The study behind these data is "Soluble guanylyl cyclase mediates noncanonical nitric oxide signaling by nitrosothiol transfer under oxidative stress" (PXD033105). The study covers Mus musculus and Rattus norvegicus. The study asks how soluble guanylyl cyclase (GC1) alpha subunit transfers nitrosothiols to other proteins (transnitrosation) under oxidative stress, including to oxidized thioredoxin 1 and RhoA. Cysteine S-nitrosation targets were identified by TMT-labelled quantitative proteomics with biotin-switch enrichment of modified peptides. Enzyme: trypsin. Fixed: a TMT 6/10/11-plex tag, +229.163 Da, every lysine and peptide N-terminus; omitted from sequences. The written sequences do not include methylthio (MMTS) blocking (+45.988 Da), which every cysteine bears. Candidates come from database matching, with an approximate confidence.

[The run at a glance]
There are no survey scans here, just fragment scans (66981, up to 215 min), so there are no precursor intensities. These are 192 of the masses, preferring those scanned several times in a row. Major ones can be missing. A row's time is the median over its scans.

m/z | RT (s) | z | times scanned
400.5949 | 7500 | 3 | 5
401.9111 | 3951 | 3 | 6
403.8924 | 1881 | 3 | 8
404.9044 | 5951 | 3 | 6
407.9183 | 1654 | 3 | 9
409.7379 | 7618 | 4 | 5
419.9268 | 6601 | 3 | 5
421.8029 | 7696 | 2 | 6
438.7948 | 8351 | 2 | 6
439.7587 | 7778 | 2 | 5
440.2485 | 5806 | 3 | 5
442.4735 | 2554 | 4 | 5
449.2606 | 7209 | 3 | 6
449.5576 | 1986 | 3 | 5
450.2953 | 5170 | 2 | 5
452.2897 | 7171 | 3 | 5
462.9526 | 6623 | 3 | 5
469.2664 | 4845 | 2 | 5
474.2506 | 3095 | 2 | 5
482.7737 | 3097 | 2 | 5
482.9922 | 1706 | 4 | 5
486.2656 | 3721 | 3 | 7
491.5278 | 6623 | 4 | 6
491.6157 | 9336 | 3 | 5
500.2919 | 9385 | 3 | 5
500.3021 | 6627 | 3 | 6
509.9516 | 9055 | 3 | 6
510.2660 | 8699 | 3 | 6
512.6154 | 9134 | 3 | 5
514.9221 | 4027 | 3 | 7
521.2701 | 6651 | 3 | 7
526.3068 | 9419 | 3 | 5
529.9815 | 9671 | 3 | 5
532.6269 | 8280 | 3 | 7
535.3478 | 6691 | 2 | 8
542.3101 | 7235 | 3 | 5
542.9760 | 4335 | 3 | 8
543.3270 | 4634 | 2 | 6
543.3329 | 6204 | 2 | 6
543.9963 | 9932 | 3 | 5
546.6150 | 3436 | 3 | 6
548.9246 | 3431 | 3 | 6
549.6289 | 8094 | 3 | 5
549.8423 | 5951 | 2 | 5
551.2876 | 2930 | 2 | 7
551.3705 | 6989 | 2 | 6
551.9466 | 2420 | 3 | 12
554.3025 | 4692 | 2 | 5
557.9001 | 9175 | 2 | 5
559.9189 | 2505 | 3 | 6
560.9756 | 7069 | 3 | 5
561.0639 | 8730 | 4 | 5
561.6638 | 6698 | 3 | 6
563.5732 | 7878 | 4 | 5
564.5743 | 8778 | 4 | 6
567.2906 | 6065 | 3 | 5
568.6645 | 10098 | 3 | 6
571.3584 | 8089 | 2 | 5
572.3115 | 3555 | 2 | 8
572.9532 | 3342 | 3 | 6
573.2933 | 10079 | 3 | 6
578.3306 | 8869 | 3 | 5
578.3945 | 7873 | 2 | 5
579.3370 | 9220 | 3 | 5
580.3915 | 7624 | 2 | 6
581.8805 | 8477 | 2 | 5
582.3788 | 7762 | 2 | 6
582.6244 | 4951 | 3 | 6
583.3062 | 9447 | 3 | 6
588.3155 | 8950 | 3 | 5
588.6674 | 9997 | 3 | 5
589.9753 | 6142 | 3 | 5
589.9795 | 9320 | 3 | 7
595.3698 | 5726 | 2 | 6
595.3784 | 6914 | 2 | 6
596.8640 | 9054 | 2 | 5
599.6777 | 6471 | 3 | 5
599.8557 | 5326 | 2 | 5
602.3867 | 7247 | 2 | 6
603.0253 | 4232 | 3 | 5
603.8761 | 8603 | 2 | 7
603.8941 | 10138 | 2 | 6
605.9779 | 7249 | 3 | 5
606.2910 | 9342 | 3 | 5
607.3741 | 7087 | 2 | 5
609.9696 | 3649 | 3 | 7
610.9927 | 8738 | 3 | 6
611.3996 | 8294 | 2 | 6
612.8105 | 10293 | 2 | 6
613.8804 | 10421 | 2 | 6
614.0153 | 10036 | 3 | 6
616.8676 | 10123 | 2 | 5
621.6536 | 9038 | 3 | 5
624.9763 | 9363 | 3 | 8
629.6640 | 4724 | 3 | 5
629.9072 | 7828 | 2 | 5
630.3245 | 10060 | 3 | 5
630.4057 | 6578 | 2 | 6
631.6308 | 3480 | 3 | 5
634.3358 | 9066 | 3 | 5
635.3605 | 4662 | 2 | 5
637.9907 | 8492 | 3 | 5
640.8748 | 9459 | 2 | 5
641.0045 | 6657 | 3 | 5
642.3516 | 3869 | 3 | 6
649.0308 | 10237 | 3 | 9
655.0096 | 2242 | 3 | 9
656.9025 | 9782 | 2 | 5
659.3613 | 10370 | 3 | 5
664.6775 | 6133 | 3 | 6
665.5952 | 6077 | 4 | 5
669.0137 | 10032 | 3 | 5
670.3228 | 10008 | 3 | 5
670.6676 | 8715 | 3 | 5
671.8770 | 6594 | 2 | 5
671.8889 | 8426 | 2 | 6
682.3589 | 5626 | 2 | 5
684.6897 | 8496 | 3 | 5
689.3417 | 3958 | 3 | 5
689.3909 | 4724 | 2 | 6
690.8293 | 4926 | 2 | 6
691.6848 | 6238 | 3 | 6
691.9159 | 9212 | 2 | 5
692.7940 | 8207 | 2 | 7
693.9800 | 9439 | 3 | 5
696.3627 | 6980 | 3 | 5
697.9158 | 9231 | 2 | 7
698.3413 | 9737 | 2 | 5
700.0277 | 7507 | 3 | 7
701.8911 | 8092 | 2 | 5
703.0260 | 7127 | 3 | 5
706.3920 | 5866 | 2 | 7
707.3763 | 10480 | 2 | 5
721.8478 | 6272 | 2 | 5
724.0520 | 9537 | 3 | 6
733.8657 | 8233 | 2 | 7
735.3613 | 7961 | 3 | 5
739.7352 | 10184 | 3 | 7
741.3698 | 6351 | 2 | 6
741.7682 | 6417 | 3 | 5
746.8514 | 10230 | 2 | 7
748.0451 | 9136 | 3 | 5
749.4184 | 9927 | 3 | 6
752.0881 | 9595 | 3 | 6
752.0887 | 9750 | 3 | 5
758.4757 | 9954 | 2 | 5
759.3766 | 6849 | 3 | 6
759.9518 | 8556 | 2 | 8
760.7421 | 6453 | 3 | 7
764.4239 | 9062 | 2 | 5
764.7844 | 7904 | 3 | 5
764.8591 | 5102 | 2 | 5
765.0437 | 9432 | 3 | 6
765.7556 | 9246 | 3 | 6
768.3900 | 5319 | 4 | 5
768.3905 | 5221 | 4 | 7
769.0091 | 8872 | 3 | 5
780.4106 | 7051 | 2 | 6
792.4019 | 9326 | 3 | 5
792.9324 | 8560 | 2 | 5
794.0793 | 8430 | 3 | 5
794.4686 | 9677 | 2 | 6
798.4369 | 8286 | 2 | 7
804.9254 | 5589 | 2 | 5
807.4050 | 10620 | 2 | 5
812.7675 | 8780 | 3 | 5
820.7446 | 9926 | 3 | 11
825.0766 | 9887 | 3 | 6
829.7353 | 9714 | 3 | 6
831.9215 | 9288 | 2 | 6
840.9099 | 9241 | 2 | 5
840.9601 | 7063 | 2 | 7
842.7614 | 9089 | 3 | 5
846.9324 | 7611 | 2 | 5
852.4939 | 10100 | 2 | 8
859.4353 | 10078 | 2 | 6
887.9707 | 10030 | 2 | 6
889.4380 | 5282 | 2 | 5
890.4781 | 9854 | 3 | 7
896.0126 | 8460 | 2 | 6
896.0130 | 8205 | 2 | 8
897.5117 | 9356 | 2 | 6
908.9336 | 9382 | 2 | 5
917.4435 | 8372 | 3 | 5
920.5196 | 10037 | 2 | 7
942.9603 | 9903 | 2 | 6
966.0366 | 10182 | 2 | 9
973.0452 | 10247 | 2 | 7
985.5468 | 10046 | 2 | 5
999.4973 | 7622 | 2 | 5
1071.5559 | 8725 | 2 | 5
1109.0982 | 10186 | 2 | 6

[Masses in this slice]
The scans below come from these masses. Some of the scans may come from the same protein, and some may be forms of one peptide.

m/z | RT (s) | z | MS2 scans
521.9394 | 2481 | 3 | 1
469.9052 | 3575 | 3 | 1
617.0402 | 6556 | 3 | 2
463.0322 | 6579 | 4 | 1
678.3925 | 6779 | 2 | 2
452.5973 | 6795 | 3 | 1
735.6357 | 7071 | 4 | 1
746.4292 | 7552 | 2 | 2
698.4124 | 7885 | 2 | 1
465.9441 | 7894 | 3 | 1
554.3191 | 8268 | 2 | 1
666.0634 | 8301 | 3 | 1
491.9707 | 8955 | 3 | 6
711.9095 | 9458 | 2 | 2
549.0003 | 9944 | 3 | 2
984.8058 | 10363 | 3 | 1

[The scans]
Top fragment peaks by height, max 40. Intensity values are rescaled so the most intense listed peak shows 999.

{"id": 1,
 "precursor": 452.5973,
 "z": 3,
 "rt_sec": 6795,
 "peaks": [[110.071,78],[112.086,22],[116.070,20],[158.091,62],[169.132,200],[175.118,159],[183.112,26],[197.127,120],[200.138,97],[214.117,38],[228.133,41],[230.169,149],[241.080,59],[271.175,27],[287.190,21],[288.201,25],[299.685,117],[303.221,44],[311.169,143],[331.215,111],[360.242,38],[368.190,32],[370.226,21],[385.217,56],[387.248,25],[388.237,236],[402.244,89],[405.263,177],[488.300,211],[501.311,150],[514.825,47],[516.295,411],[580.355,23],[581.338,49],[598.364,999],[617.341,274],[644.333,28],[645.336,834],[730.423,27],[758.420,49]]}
Match: TGQEIPVNLR, probability 0.99
Source protein: Cytosolic non-specific dipeptidase (Cndp2, Q6Q0N1, Rattus norvegicus)
Annotated peaks:
  598.364 y5
  645.336 b4
  516.295 b3
  617.341 a4
  388.237 b2
  488.300 a3
  169.132 int. PV-CO
  175.118 y1
  501.311 y4
  230.169 tag ion
  311.169 int. PVN
  197.127 int. PV
  299.685 y5^2
  331.215 b1
  200.138 int. NL-CO
  402.244 y3
  158.091 y1-NH3
  385.217 y3-NH3
  581.338 y5-NH3
  758.420 b5
  303.221 a1
  228.133 int. NL
  214.117 int. VN
  360.242 a2
  730.423 a5
  271.175 y2-NH3
  288.201 y2
  112.086 imm(R-NH3)
  370.226 b2-H2O

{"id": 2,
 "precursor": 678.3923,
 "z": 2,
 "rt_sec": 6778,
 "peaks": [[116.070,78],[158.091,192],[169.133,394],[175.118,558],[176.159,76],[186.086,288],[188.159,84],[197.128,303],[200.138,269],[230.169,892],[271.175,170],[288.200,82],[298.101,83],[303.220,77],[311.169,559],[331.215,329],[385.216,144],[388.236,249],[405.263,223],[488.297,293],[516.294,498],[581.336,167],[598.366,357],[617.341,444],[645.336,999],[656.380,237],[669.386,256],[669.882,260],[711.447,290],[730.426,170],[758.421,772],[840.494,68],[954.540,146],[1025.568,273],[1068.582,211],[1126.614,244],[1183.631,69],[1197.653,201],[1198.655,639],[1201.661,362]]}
Same neutral mass as scan 1, in a different charge state and at about the same time. Shared peaks include scan 1's b1, b2, b3, b4, b5, y1, y2 and y5.
Match: TGQEIPVNLR, probability 0.99
Source protein: Cytosolic non-specific dipeptidase (Cndp2, Q6Q0N1, Rattus norvegicus)
Annotated peaks:
  645.336 b4
  230.169 tag ion
  758.421 b5
  311.169 int. PVN
  175.118 y1
  516.294 b3
  617.341 a4
  169.133 int. PV-CO
  598.366 y5
  331.215 b1
  197.128 int. PV
  488.297 a3
  711.447 y6
  186.086 int. GQ
  1025.568 y9
  669.882 prec-NH3^2
  669.386 prec-H2O^2
  388.236 b2
  1068.582 b8
  158.091 y1-NH3
  271.175 y2-NH3
  730.426 a5
  581.336 y5-NH3
  954.540 b7
  385.216 y3-NH3
  288.200 y2
  303.220 a1
  840.494 y7

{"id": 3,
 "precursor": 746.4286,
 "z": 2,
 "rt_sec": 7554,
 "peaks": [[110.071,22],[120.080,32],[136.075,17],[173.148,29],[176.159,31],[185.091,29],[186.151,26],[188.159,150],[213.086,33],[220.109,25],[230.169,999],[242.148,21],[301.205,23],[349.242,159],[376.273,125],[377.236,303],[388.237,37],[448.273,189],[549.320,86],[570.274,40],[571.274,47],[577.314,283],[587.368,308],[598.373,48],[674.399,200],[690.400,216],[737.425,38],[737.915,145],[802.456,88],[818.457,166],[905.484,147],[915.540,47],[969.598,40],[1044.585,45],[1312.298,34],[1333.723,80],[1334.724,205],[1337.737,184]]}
Match: FAELQSPNK, probability 0.99
Source protein: Cytosolic non-specific dipeptidase (Cndp2, Q6Q0N1, Rattus norvegicus)
Annotated peaks:
  230.169 tag ion
  587.368 y3
  377.236 b1
  577.314 b3
  690.400 b4
  674.399 y4
  448.273 b2
  818.457 b5
  349.242 a1
  905.484 b6
  737.915 prec-NH3^2
  376.273 y1
  802.456 y5
  549.320 a3
  915.540 y6
  1044.585 y7
  737.425 prec-H2O^2
  120.080 imm(F)
  185.091 int. SP
  242.148 int. LQ

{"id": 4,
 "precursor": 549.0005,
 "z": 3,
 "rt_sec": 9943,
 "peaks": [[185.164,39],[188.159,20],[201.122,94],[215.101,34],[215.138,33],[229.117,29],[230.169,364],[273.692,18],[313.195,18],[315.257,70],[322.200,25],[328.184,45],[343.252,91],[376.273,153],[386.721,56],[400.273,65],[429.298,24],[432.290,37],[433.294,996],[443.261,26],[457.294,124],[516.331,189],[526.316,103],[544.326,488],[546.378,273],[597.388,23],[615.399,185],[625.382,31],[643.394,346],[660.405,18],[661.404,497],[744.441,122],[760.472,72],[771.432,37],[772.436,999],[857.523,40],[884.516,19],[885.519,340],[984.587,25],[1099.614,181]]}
Match: LGGSVELVDIGK, probability 0.99
Source protein: Cytosolic non-specific dipeptidase (Cndp2, Q6Q0N1, Rattus norvegicus)
Annotated peaks:
  772.436 b6
  433.294 y2
  661.404 y4
  544.326 b4
  230.169 tag ion
  643.394 b5
  885.519 b7
  546.378 y3
  516.331 a4
  615.399 a5
  1099.614 b9
  376.273 y1
  457.294 b3
  744.441 a6
  526.316 b4-H2O
  201.122 int. VE-CO
  343.252 b1
  760.472 y5
  315.257 a1
  400.273 b2
  328.184 int. LVD
  857.523 a7
  215.101 int. VD
  625.382 b5-H2O
  229.117 int. VE
  322.200 y4-H2O^2
  984.587 b8
  429.298 a3
  273.692 y3^2

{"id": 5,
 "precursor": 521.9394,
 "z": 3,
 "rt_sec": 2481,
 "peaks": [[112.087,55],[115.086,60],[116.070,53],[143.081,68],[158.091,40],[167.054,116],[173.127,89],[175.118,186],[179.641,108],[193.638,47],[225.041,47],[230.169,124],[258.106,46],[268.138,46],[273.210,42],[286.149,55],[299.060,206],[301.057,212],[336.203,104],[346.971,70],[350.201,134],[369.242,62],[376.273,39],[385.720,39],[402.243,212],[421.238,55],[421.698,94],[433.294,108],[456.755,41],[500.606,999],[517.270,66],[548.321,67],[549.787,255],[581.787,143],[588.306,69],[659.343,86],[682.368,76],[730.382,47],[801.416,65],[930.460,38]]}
Match: RM[+15.9949]TEAAAADVQR, probability 0.99
Source protein: Cytosolic non-specific dipeptidase (Cndp2, Q6Q0N1, Rattus norvegicus)
Annotated peaks:
  500.606 prec-CH4SO^3
  402.243 y3
  175.118 y1
  581.787 b9^2
  230.169 tag ion
  659.343 y6
  588.306 y5
  517.270 y4
  801.416 y8
  286.149 y2-NH3
  112.087 imm(R-NH3)
  193.638 b1^2
  730.382 y7
  258.106 int. AAD
  158.091 y1-NH3
  930.460 y9

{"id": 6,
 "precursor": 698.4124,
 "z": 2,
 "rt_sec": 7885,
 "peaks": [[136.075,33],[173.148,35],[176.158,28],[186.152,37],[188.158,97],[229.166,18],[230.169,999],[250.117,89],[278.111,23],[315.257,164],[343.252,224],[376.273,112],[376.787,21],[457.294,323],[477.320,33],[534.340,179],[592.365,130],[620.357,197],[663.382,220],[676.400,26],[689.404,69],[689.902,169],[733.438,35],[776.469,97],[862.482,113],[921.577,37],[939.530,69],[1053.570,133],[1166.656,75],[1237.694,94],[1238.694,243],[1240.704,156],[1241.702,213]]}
Match: LNYIEGTK, probability 0.99
Source protein: Cytosolic non-specific dipeptidase (Cndp2, Q6Q0N1, Rattus norvegicus)
Annotated peaks:
  230.169 tag ion
  457.294 b2
  343.252 b1
  663.382 y4
  620.357 b3
  534.340 y3
  689.902 prec-NH3^2
  315.257 a1
  1053.570 y7
  592.365 a3
  862.482 b5
  376.273 y1
  776.469 y5
  250.117 int. NY-CO
  939.530 y6
  689.404 prec-H2O^2
  733.438 b4
  136.075 imm(Y)
  477.320 y2
  278.111 int. NY

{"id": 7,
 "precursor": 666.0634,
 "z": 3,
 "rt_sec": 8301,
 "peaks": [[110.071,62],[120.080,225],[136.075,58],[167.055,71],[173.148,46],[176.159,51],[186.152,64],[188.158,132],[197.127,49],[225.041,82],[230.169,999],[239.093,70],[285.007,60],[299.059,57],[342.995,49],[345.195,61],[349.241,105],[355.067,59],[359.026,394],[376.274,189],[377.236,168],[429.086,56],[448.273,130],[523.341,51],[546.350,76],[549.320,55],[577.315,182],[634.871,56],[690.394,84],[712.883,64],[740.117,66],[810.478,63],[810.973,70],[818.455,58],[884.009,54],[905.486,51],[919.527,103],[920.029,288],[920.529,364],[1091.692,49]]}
Relative to scan 3, this peptide measures about 504.33 Da heavier. Recurring here: scan 3's b1, b2, b3, b4, b5, b6 and y1. Shifted by that mass: scan 3's y3 to 1091.692 (y5 here).
Match: FAELQSPNKFK, probability 0.99
Source protein: Cytosolic non-specific dipeptidase (Cndp2, Q6Q0N1, Rattus norvegicus)
Annotated peaks:
  230.169 tag ion
  120.080 imm(F)
  376.274 y1
  577.315 b3
  377.236 b1
  448.273 b2
  349.241 a1
  690.394 b4
  546.350 y5^2
  810.973 y10^2+i
  810.478 y10^2
  818.455 b5
  549.320 a3
  523.341 y2
  905.486 b6
  1091.692 y5

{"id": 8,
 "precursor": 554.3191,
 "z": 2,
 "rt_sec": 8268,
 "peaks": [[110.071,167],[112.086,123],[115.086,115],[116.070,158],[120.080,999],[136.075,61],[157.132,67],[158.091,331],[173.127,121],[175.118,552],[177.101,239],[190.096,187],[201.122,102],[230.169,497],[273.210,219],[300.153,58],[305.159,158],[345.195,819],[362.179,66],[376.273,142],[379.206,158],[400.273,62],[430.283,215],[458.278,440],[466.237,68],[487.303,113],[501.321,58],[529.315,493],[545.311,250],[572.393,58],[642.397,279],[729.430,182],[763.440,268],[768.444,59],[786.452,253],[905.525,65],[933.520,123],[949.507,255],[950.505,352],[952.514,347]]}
Match: GLSIEGFR, probability 0.95
Source protein: Inositol hexakisphosphate kinase 1 (Ip6k1, Q9ESM0, Rattus norvegicus)
Annotated peaks:
  120.080 imm(F)
  175.118 y1
  230.169 tag ion
  158.091 y1-NH3
  786.452 b6
  545.311 prec-H2O^2
  729.430 b5
  305.159 y2-NH3
  379.206 y3
  933.520 b7
  112.086 imm(R-NH3)
  487.303 b3
  362.179 y3-NH3
  905.525 a7
  400.273 b2
  768.444 b6-H2O
  300.153 int. IEG

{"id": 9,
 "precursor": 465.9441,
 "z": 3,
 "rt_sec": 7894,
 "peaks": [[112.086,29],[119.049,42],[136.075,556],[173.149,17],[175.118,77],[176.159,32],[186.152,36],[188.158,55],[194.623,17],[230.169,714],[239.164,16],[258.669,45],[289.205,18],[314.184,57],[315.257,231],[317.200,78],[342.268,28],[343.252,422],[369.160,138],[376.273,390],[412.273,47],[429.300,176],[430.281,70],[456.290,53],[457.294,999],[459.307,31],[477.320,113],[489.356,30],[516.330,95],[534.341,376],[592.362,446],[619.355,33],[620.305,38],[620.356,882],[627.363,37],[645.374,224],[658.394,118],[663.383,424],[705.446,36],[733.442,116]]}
Same neutral mass as scan 6, in a different charge state and at about the same time. Recurring here: scan 6's b1, b2, b3, b4, y1, y2, y3 and y4.
Match: LNYIEGTK, probability 0.99
Source protein: Cytosolic non-specific dipeptidase (Cndp2, Q6Q0N1, Rattus norvegicus)
Annotated peaks:
  457.294 b2
  620.356 b3
  230.169 tag ion
  136.075 imm(Y)
  592.362 a3
  663.383 y4
  343.252 b1
  376.273 y1
  534.341 y3
  315.257 a1
  645.374 y4-H2O
  429.300 a2
  733.442 b4
  477.320 y2
  516.330 y3-H2O
  258.669 y3-H2O^2
  705.446 a4
  459.307 y2-H2O
  239.164 y2^2

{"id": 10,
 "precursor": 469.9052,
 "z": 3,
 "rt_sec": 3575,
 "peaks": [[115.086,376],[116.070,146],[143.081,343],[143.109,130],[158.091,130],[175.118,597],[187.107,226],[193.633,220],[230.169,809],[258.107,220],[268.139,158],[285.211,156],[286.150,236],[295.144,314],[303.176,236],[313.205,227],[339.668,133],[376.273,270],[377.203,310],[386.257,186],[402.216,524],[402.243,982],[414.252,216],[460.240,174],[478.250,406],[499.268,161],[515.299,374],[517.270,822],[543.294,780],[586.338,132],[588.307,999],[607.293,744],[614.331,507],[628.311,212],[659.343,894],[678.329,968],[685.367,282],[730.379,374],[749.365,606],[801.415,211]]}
Against scan 5, this peptide measures about 156.10 Da lighter. The peaks in common include that scan's y1, y3, y4, y5, y6, y7 and y8.
Match: M[+15.9949]TEAAAADVQR, probability 0.99
Source protein: Cytosolic non-specific dipeptidase (Cndp2, Q6Q0N1, Rattus norvegicus)
Annotated peaks:
  588.307 y5
  402.243 y3
  678.329 b4
  659.343 y6
  517.270 y4
  230.169 tag ion
  543.294 b3-CH4SO
  607.293 b3
  749.365 b5
  175.118 y1
  614.331 b4-CH4SO
  478.250 b2
  115.086 int. AA-CO
  730.379 y7
  143.081 int. AA
  377.203 b1
  685.367 b5-CH4SO
  286.150 y2-NH3
  303.176 y2
  258.107 int. AAD
  414.252 b2-CH4SO
  801.415 y8
  460.240 b2-H2O
  158.091 y1-NH3

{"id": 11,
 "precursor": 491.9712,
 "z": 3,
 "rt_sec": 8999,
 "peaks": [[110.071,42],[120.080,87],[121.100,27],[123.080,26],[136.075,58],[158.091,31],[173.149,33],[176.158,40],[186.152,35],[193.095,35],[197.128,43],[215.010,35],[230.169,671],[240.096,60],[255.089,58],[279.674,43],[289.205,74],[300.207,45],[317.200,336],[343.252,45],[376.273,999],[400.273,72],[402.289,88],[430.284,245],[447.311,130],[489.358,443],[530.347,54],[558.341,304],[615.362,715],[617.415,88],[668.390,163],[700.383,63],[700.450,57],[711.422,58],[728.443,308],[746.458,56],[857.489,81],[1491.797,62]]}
Match: SLQGLEQLK, probability 0.99
Source protein: Serine/threonine-protein kinase 11-interacting protein (Stk11ip, Q3TAA7, Mus musculus)
Annotated peaks:
  376.273 y1
  615.362 b4
  230.169 tag ion
  489.358 y2
  317.200 b1
  728.443 b5
  558.341 b3
  430.284 b2
  617.415 y3
  402.289 a2
  857.489 b6
  289.205 a1
  711.422 b5-NH3
  700.450 a5
  746.458 y4
  530.347 a3

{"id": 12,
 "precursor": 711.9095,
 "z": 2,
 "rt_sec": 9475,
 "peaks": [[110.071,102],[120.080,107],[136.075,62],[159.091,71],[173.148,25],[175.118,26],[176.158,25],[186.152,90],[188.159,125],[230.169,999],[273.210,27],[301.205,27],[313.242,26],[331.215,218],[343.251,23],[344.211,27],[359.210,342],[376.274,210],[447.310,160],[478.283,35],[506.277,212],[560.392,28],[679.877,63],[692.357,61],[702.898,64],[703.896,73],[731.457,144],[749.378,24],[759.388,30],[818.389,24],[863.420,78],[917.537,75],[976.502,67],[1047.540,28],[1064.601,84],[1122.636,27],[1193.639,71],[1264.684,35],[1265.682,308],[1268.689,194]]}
Match: EFWGNIAK, probability 0.99
Source protein: Acetyl-coenzyme A synthetase, cytoplasmic (Acss2, Q9QXG4, Mus musculus)
Annotated peaks:
  230.169 tag ion
  359.210 b1
  331.215 a1
  506.277 b2
  376.274 y1
  447.310 y2
  731.457 y5
  120.080 imm(F)
  1064.601 y7
  863.420 b5
  917.537 y6
  159.091 imm(W)
  976.502 b6
  702.898 prec-H2O^2
  692.357 b3
  478.283 a2
  1047.540 b7
  560.392 y3
  749.378 b4

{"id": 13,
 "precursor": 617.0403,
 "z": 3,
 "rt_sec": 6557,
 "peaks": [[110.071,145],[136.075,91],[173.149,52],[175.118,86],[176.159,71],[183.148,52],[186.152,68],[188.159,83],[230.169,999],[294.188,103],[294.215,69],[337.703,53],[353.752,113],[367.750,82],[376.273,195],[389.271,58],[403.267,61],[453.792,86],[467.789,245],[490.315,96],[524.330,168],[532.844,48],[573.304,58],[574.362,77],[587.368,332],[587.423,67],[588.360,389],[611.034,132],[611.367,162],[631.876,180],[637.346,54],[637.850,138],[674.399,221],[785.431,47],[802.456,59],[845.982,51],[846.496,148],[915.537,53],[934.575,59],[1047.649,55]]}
Against scan 3, this peptide measures about 357.26 Da heavier. The peaks in common include scan 3's y1, y3, y4, y5 and y6. Moved by the same mass: scan 3's b3 to 934.575 (b4 here), b4 to 1047.649 (b5 here).
Match: KFAELQSPNK, probability 0.99
Source protein: Cytosolic non-specific dipeptidase (Cndp2, Q6Q0N1, Rattus norvegicus)
Annotated peaks:
  230.169 tag ion
  588.360 b6^2
  587.368 y3
  467.789 b4^2
  674.399 y4
  376.273 y1
  631.876 b7^2
  524.330 b5^2
  611.367 prec-NH3^3
  611.034 prec-H2O^3
  294.188 y3^2
  490.315 y2
  367.750 b2^2
  294.215 b1^2
  587.423 b1
  403.267 b3^2
  802.456 y5
  934.575 b4
  1047.649 b5
  915.537 y6
  337.703 y4^2
  785.431 y5-NH3

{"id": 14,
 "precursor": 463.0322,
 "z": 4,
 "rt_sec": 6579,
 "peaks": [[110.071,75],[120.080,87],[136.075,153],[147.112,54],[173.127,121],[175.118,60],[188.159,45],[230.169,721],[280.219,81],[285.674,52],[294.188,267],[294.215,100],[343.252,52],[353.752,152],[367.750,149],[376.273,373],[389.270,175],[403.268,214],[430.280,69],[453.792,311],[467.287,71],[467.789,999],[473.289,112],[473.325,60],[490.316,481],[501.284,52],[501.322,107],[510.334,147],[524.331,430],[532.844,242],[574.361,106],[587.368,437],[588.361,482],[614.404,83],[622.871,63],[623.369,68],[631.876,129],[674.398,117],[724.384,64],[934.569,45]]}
The same neutral mass as scan 13, in a different charge state and at about the same time. The peaks in common include that scan's b5^2, b6^2, b7^2, y1, y2, y3, y3^2 and y4.
Match: KFAELQSPNK, probability 0.99
Source protein: Cytosolic non-specific dipeptidase (Cndp2, Q6Q0N1, Rattus norvegicus)
Annotated peaks:
  467.789 b4^2
  230.169 tag ion
  588.361 b6^2
  490.316 y2
  587.368 y3
  524.331 b5^2
  376.273 y1
  294.188 y3^2
  403.268 b3^2
  367.750 b2^2
  631.876 b7^2
  674.398 y4
  473.289 y2-NH3
  294.215 b1^2
  120.080 imm(F)
  623.369 b7-H2O^2+i
  622.871 b7-H2O^2
  285.674 y3-NH3^2
  934.569 b4

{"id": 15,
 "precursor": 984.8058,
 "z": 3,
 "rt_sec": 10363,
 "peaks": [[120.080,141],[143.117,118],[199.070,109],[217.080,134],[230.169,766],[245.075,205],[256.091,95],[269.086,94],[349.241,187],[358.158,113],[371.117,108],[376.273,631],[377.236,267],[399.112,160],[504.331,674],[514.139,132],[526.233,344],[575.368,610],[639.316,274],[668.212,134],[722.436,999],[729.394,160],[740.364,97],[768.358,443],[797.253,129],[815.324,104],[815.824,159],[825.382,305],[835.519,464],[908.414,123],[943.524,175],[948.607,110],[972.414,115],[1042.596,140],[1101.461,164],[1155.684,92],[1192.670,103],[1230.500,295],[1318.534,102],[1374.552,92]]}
Match: FCLEGM[+15.9949]EESGSEGLDELIFAQK, probability 0.99
Source protein: Cytosolic non-specific dipeptidase (Cndp2, Q6Q0N1, Rattus norvegicus)
Annotated peaks:
  722.436 y4
  230.169 tag ion
  504.331 y2
  376.273 y1
  575.368 y3
  835.519 y5
  768.358 b4
  526.233 b2
  825.382 b5
  1230.500 b8
  639.316 b3
  377.236 b1
  245.075 int. DE
  349.241 a1
  1101.461 b7
  120.080 imm(F)
  217.080 int. ES
  908.414 b6-CH4SO
  972.414 b6
  358.158 int. LDE
  948.607 y6
  199.070 int. ES-H2O
  1192.670 y8
  740.364 a4
  1374.552 b10

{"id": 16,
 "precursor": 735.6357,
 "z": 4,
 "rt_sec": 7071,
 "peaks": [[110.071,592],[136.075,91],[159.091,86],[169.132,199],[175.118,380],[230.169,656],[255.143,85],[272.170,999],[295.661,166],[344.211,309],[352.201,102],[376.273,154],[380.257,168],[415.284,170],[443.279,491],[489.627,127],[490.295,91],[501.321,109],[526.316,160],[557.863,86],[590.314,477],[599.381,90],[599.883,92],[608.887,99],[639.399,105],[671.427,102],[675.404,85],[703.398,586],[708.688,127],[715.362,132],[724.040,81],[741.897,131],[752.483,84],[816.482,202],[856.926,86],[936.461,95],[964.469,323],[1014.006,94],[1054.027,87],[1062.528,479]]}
Match: NVM[+15.9949]LLPVGSADDGAHSQNEKLNR, probability 0.99
Source protein: Cytosolic non-specific dipeptidase (Cndp2, Q6Q0N1, Rattus norvegicus)
Annotated peaks:
  230.169 tag ion
  110.071 imm(H)
  703.398 b4
  443.279 b2
  1062.528 y18^2
  590.314 b3
  175.118 y1
  964.469 y16^2
  344.211 b1
  816.482 b5
  415.284 a2
  380.257 y4^2
  526.316 b3-CH4SO
  741.897 y11^2
  708.688 y18^3
  639.399 b4-CH4SO
  1014.006 y17^2
  856.926 y13^2
  675.404 a4
  752.483 b5-CH4SO

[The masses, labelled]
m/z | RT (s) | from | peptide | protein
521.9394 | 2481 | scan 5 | RM[+15.9949]TEAAAADVQR | Cndp2
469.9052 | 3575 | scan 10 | M[+15.9949]TEAAAADVQR | Cndp2
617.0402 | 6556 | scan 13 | KFAELQSPNK | Cndp2
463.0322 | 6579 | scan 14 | KFAELQSPNK | Cndp2
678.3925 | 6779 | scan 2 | TGQEIPVNLR | Cndp2
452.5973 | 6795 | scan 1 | TGQEIPVNLR | Cndp2
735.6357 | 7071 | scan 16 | NVM[+15.9949]LLPVGSADDGAHSQNEKLNR | Cndp2
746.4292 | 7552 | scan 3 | FAELQSPNK | Cndp2
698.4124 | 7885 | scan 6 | LNYIEGTK | Cndp2
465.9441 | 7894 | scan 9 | LNYIEGTK | Cndp2
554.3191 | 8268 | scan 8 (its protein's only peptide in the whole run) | GLSIEGFR | Ip6k1 (rests on one peptide)
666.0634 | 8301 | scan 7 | FAELQSPNKFK | Cndp2
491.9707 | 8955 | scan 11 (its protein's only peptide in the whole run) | SLQGLEQLK | Stk11ip (rests on one peptide)
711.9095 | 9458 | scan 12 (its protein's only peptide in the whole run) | EFWGNIAK | Acss2 (rests on one peptide)
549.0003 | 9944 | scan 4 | LGGSVELVDIGK | Cndp2
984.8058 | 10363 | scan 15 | FCLEGM[+15.9949]EESGSEGLDELIFAQK | Cndp2

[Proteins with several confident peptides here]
- Scans 1, 2, 3, 4, 5, 6, 7, 9, 10, 13, 14, 15 and 16: 10 peptides of Cytosolic non-specific dipeptidase (Cndp2, Q6Q0N1, Rattus norvegicus). These scans cover residues 43-66, 150-181, 364-375 and 431-461 of its 475 residues.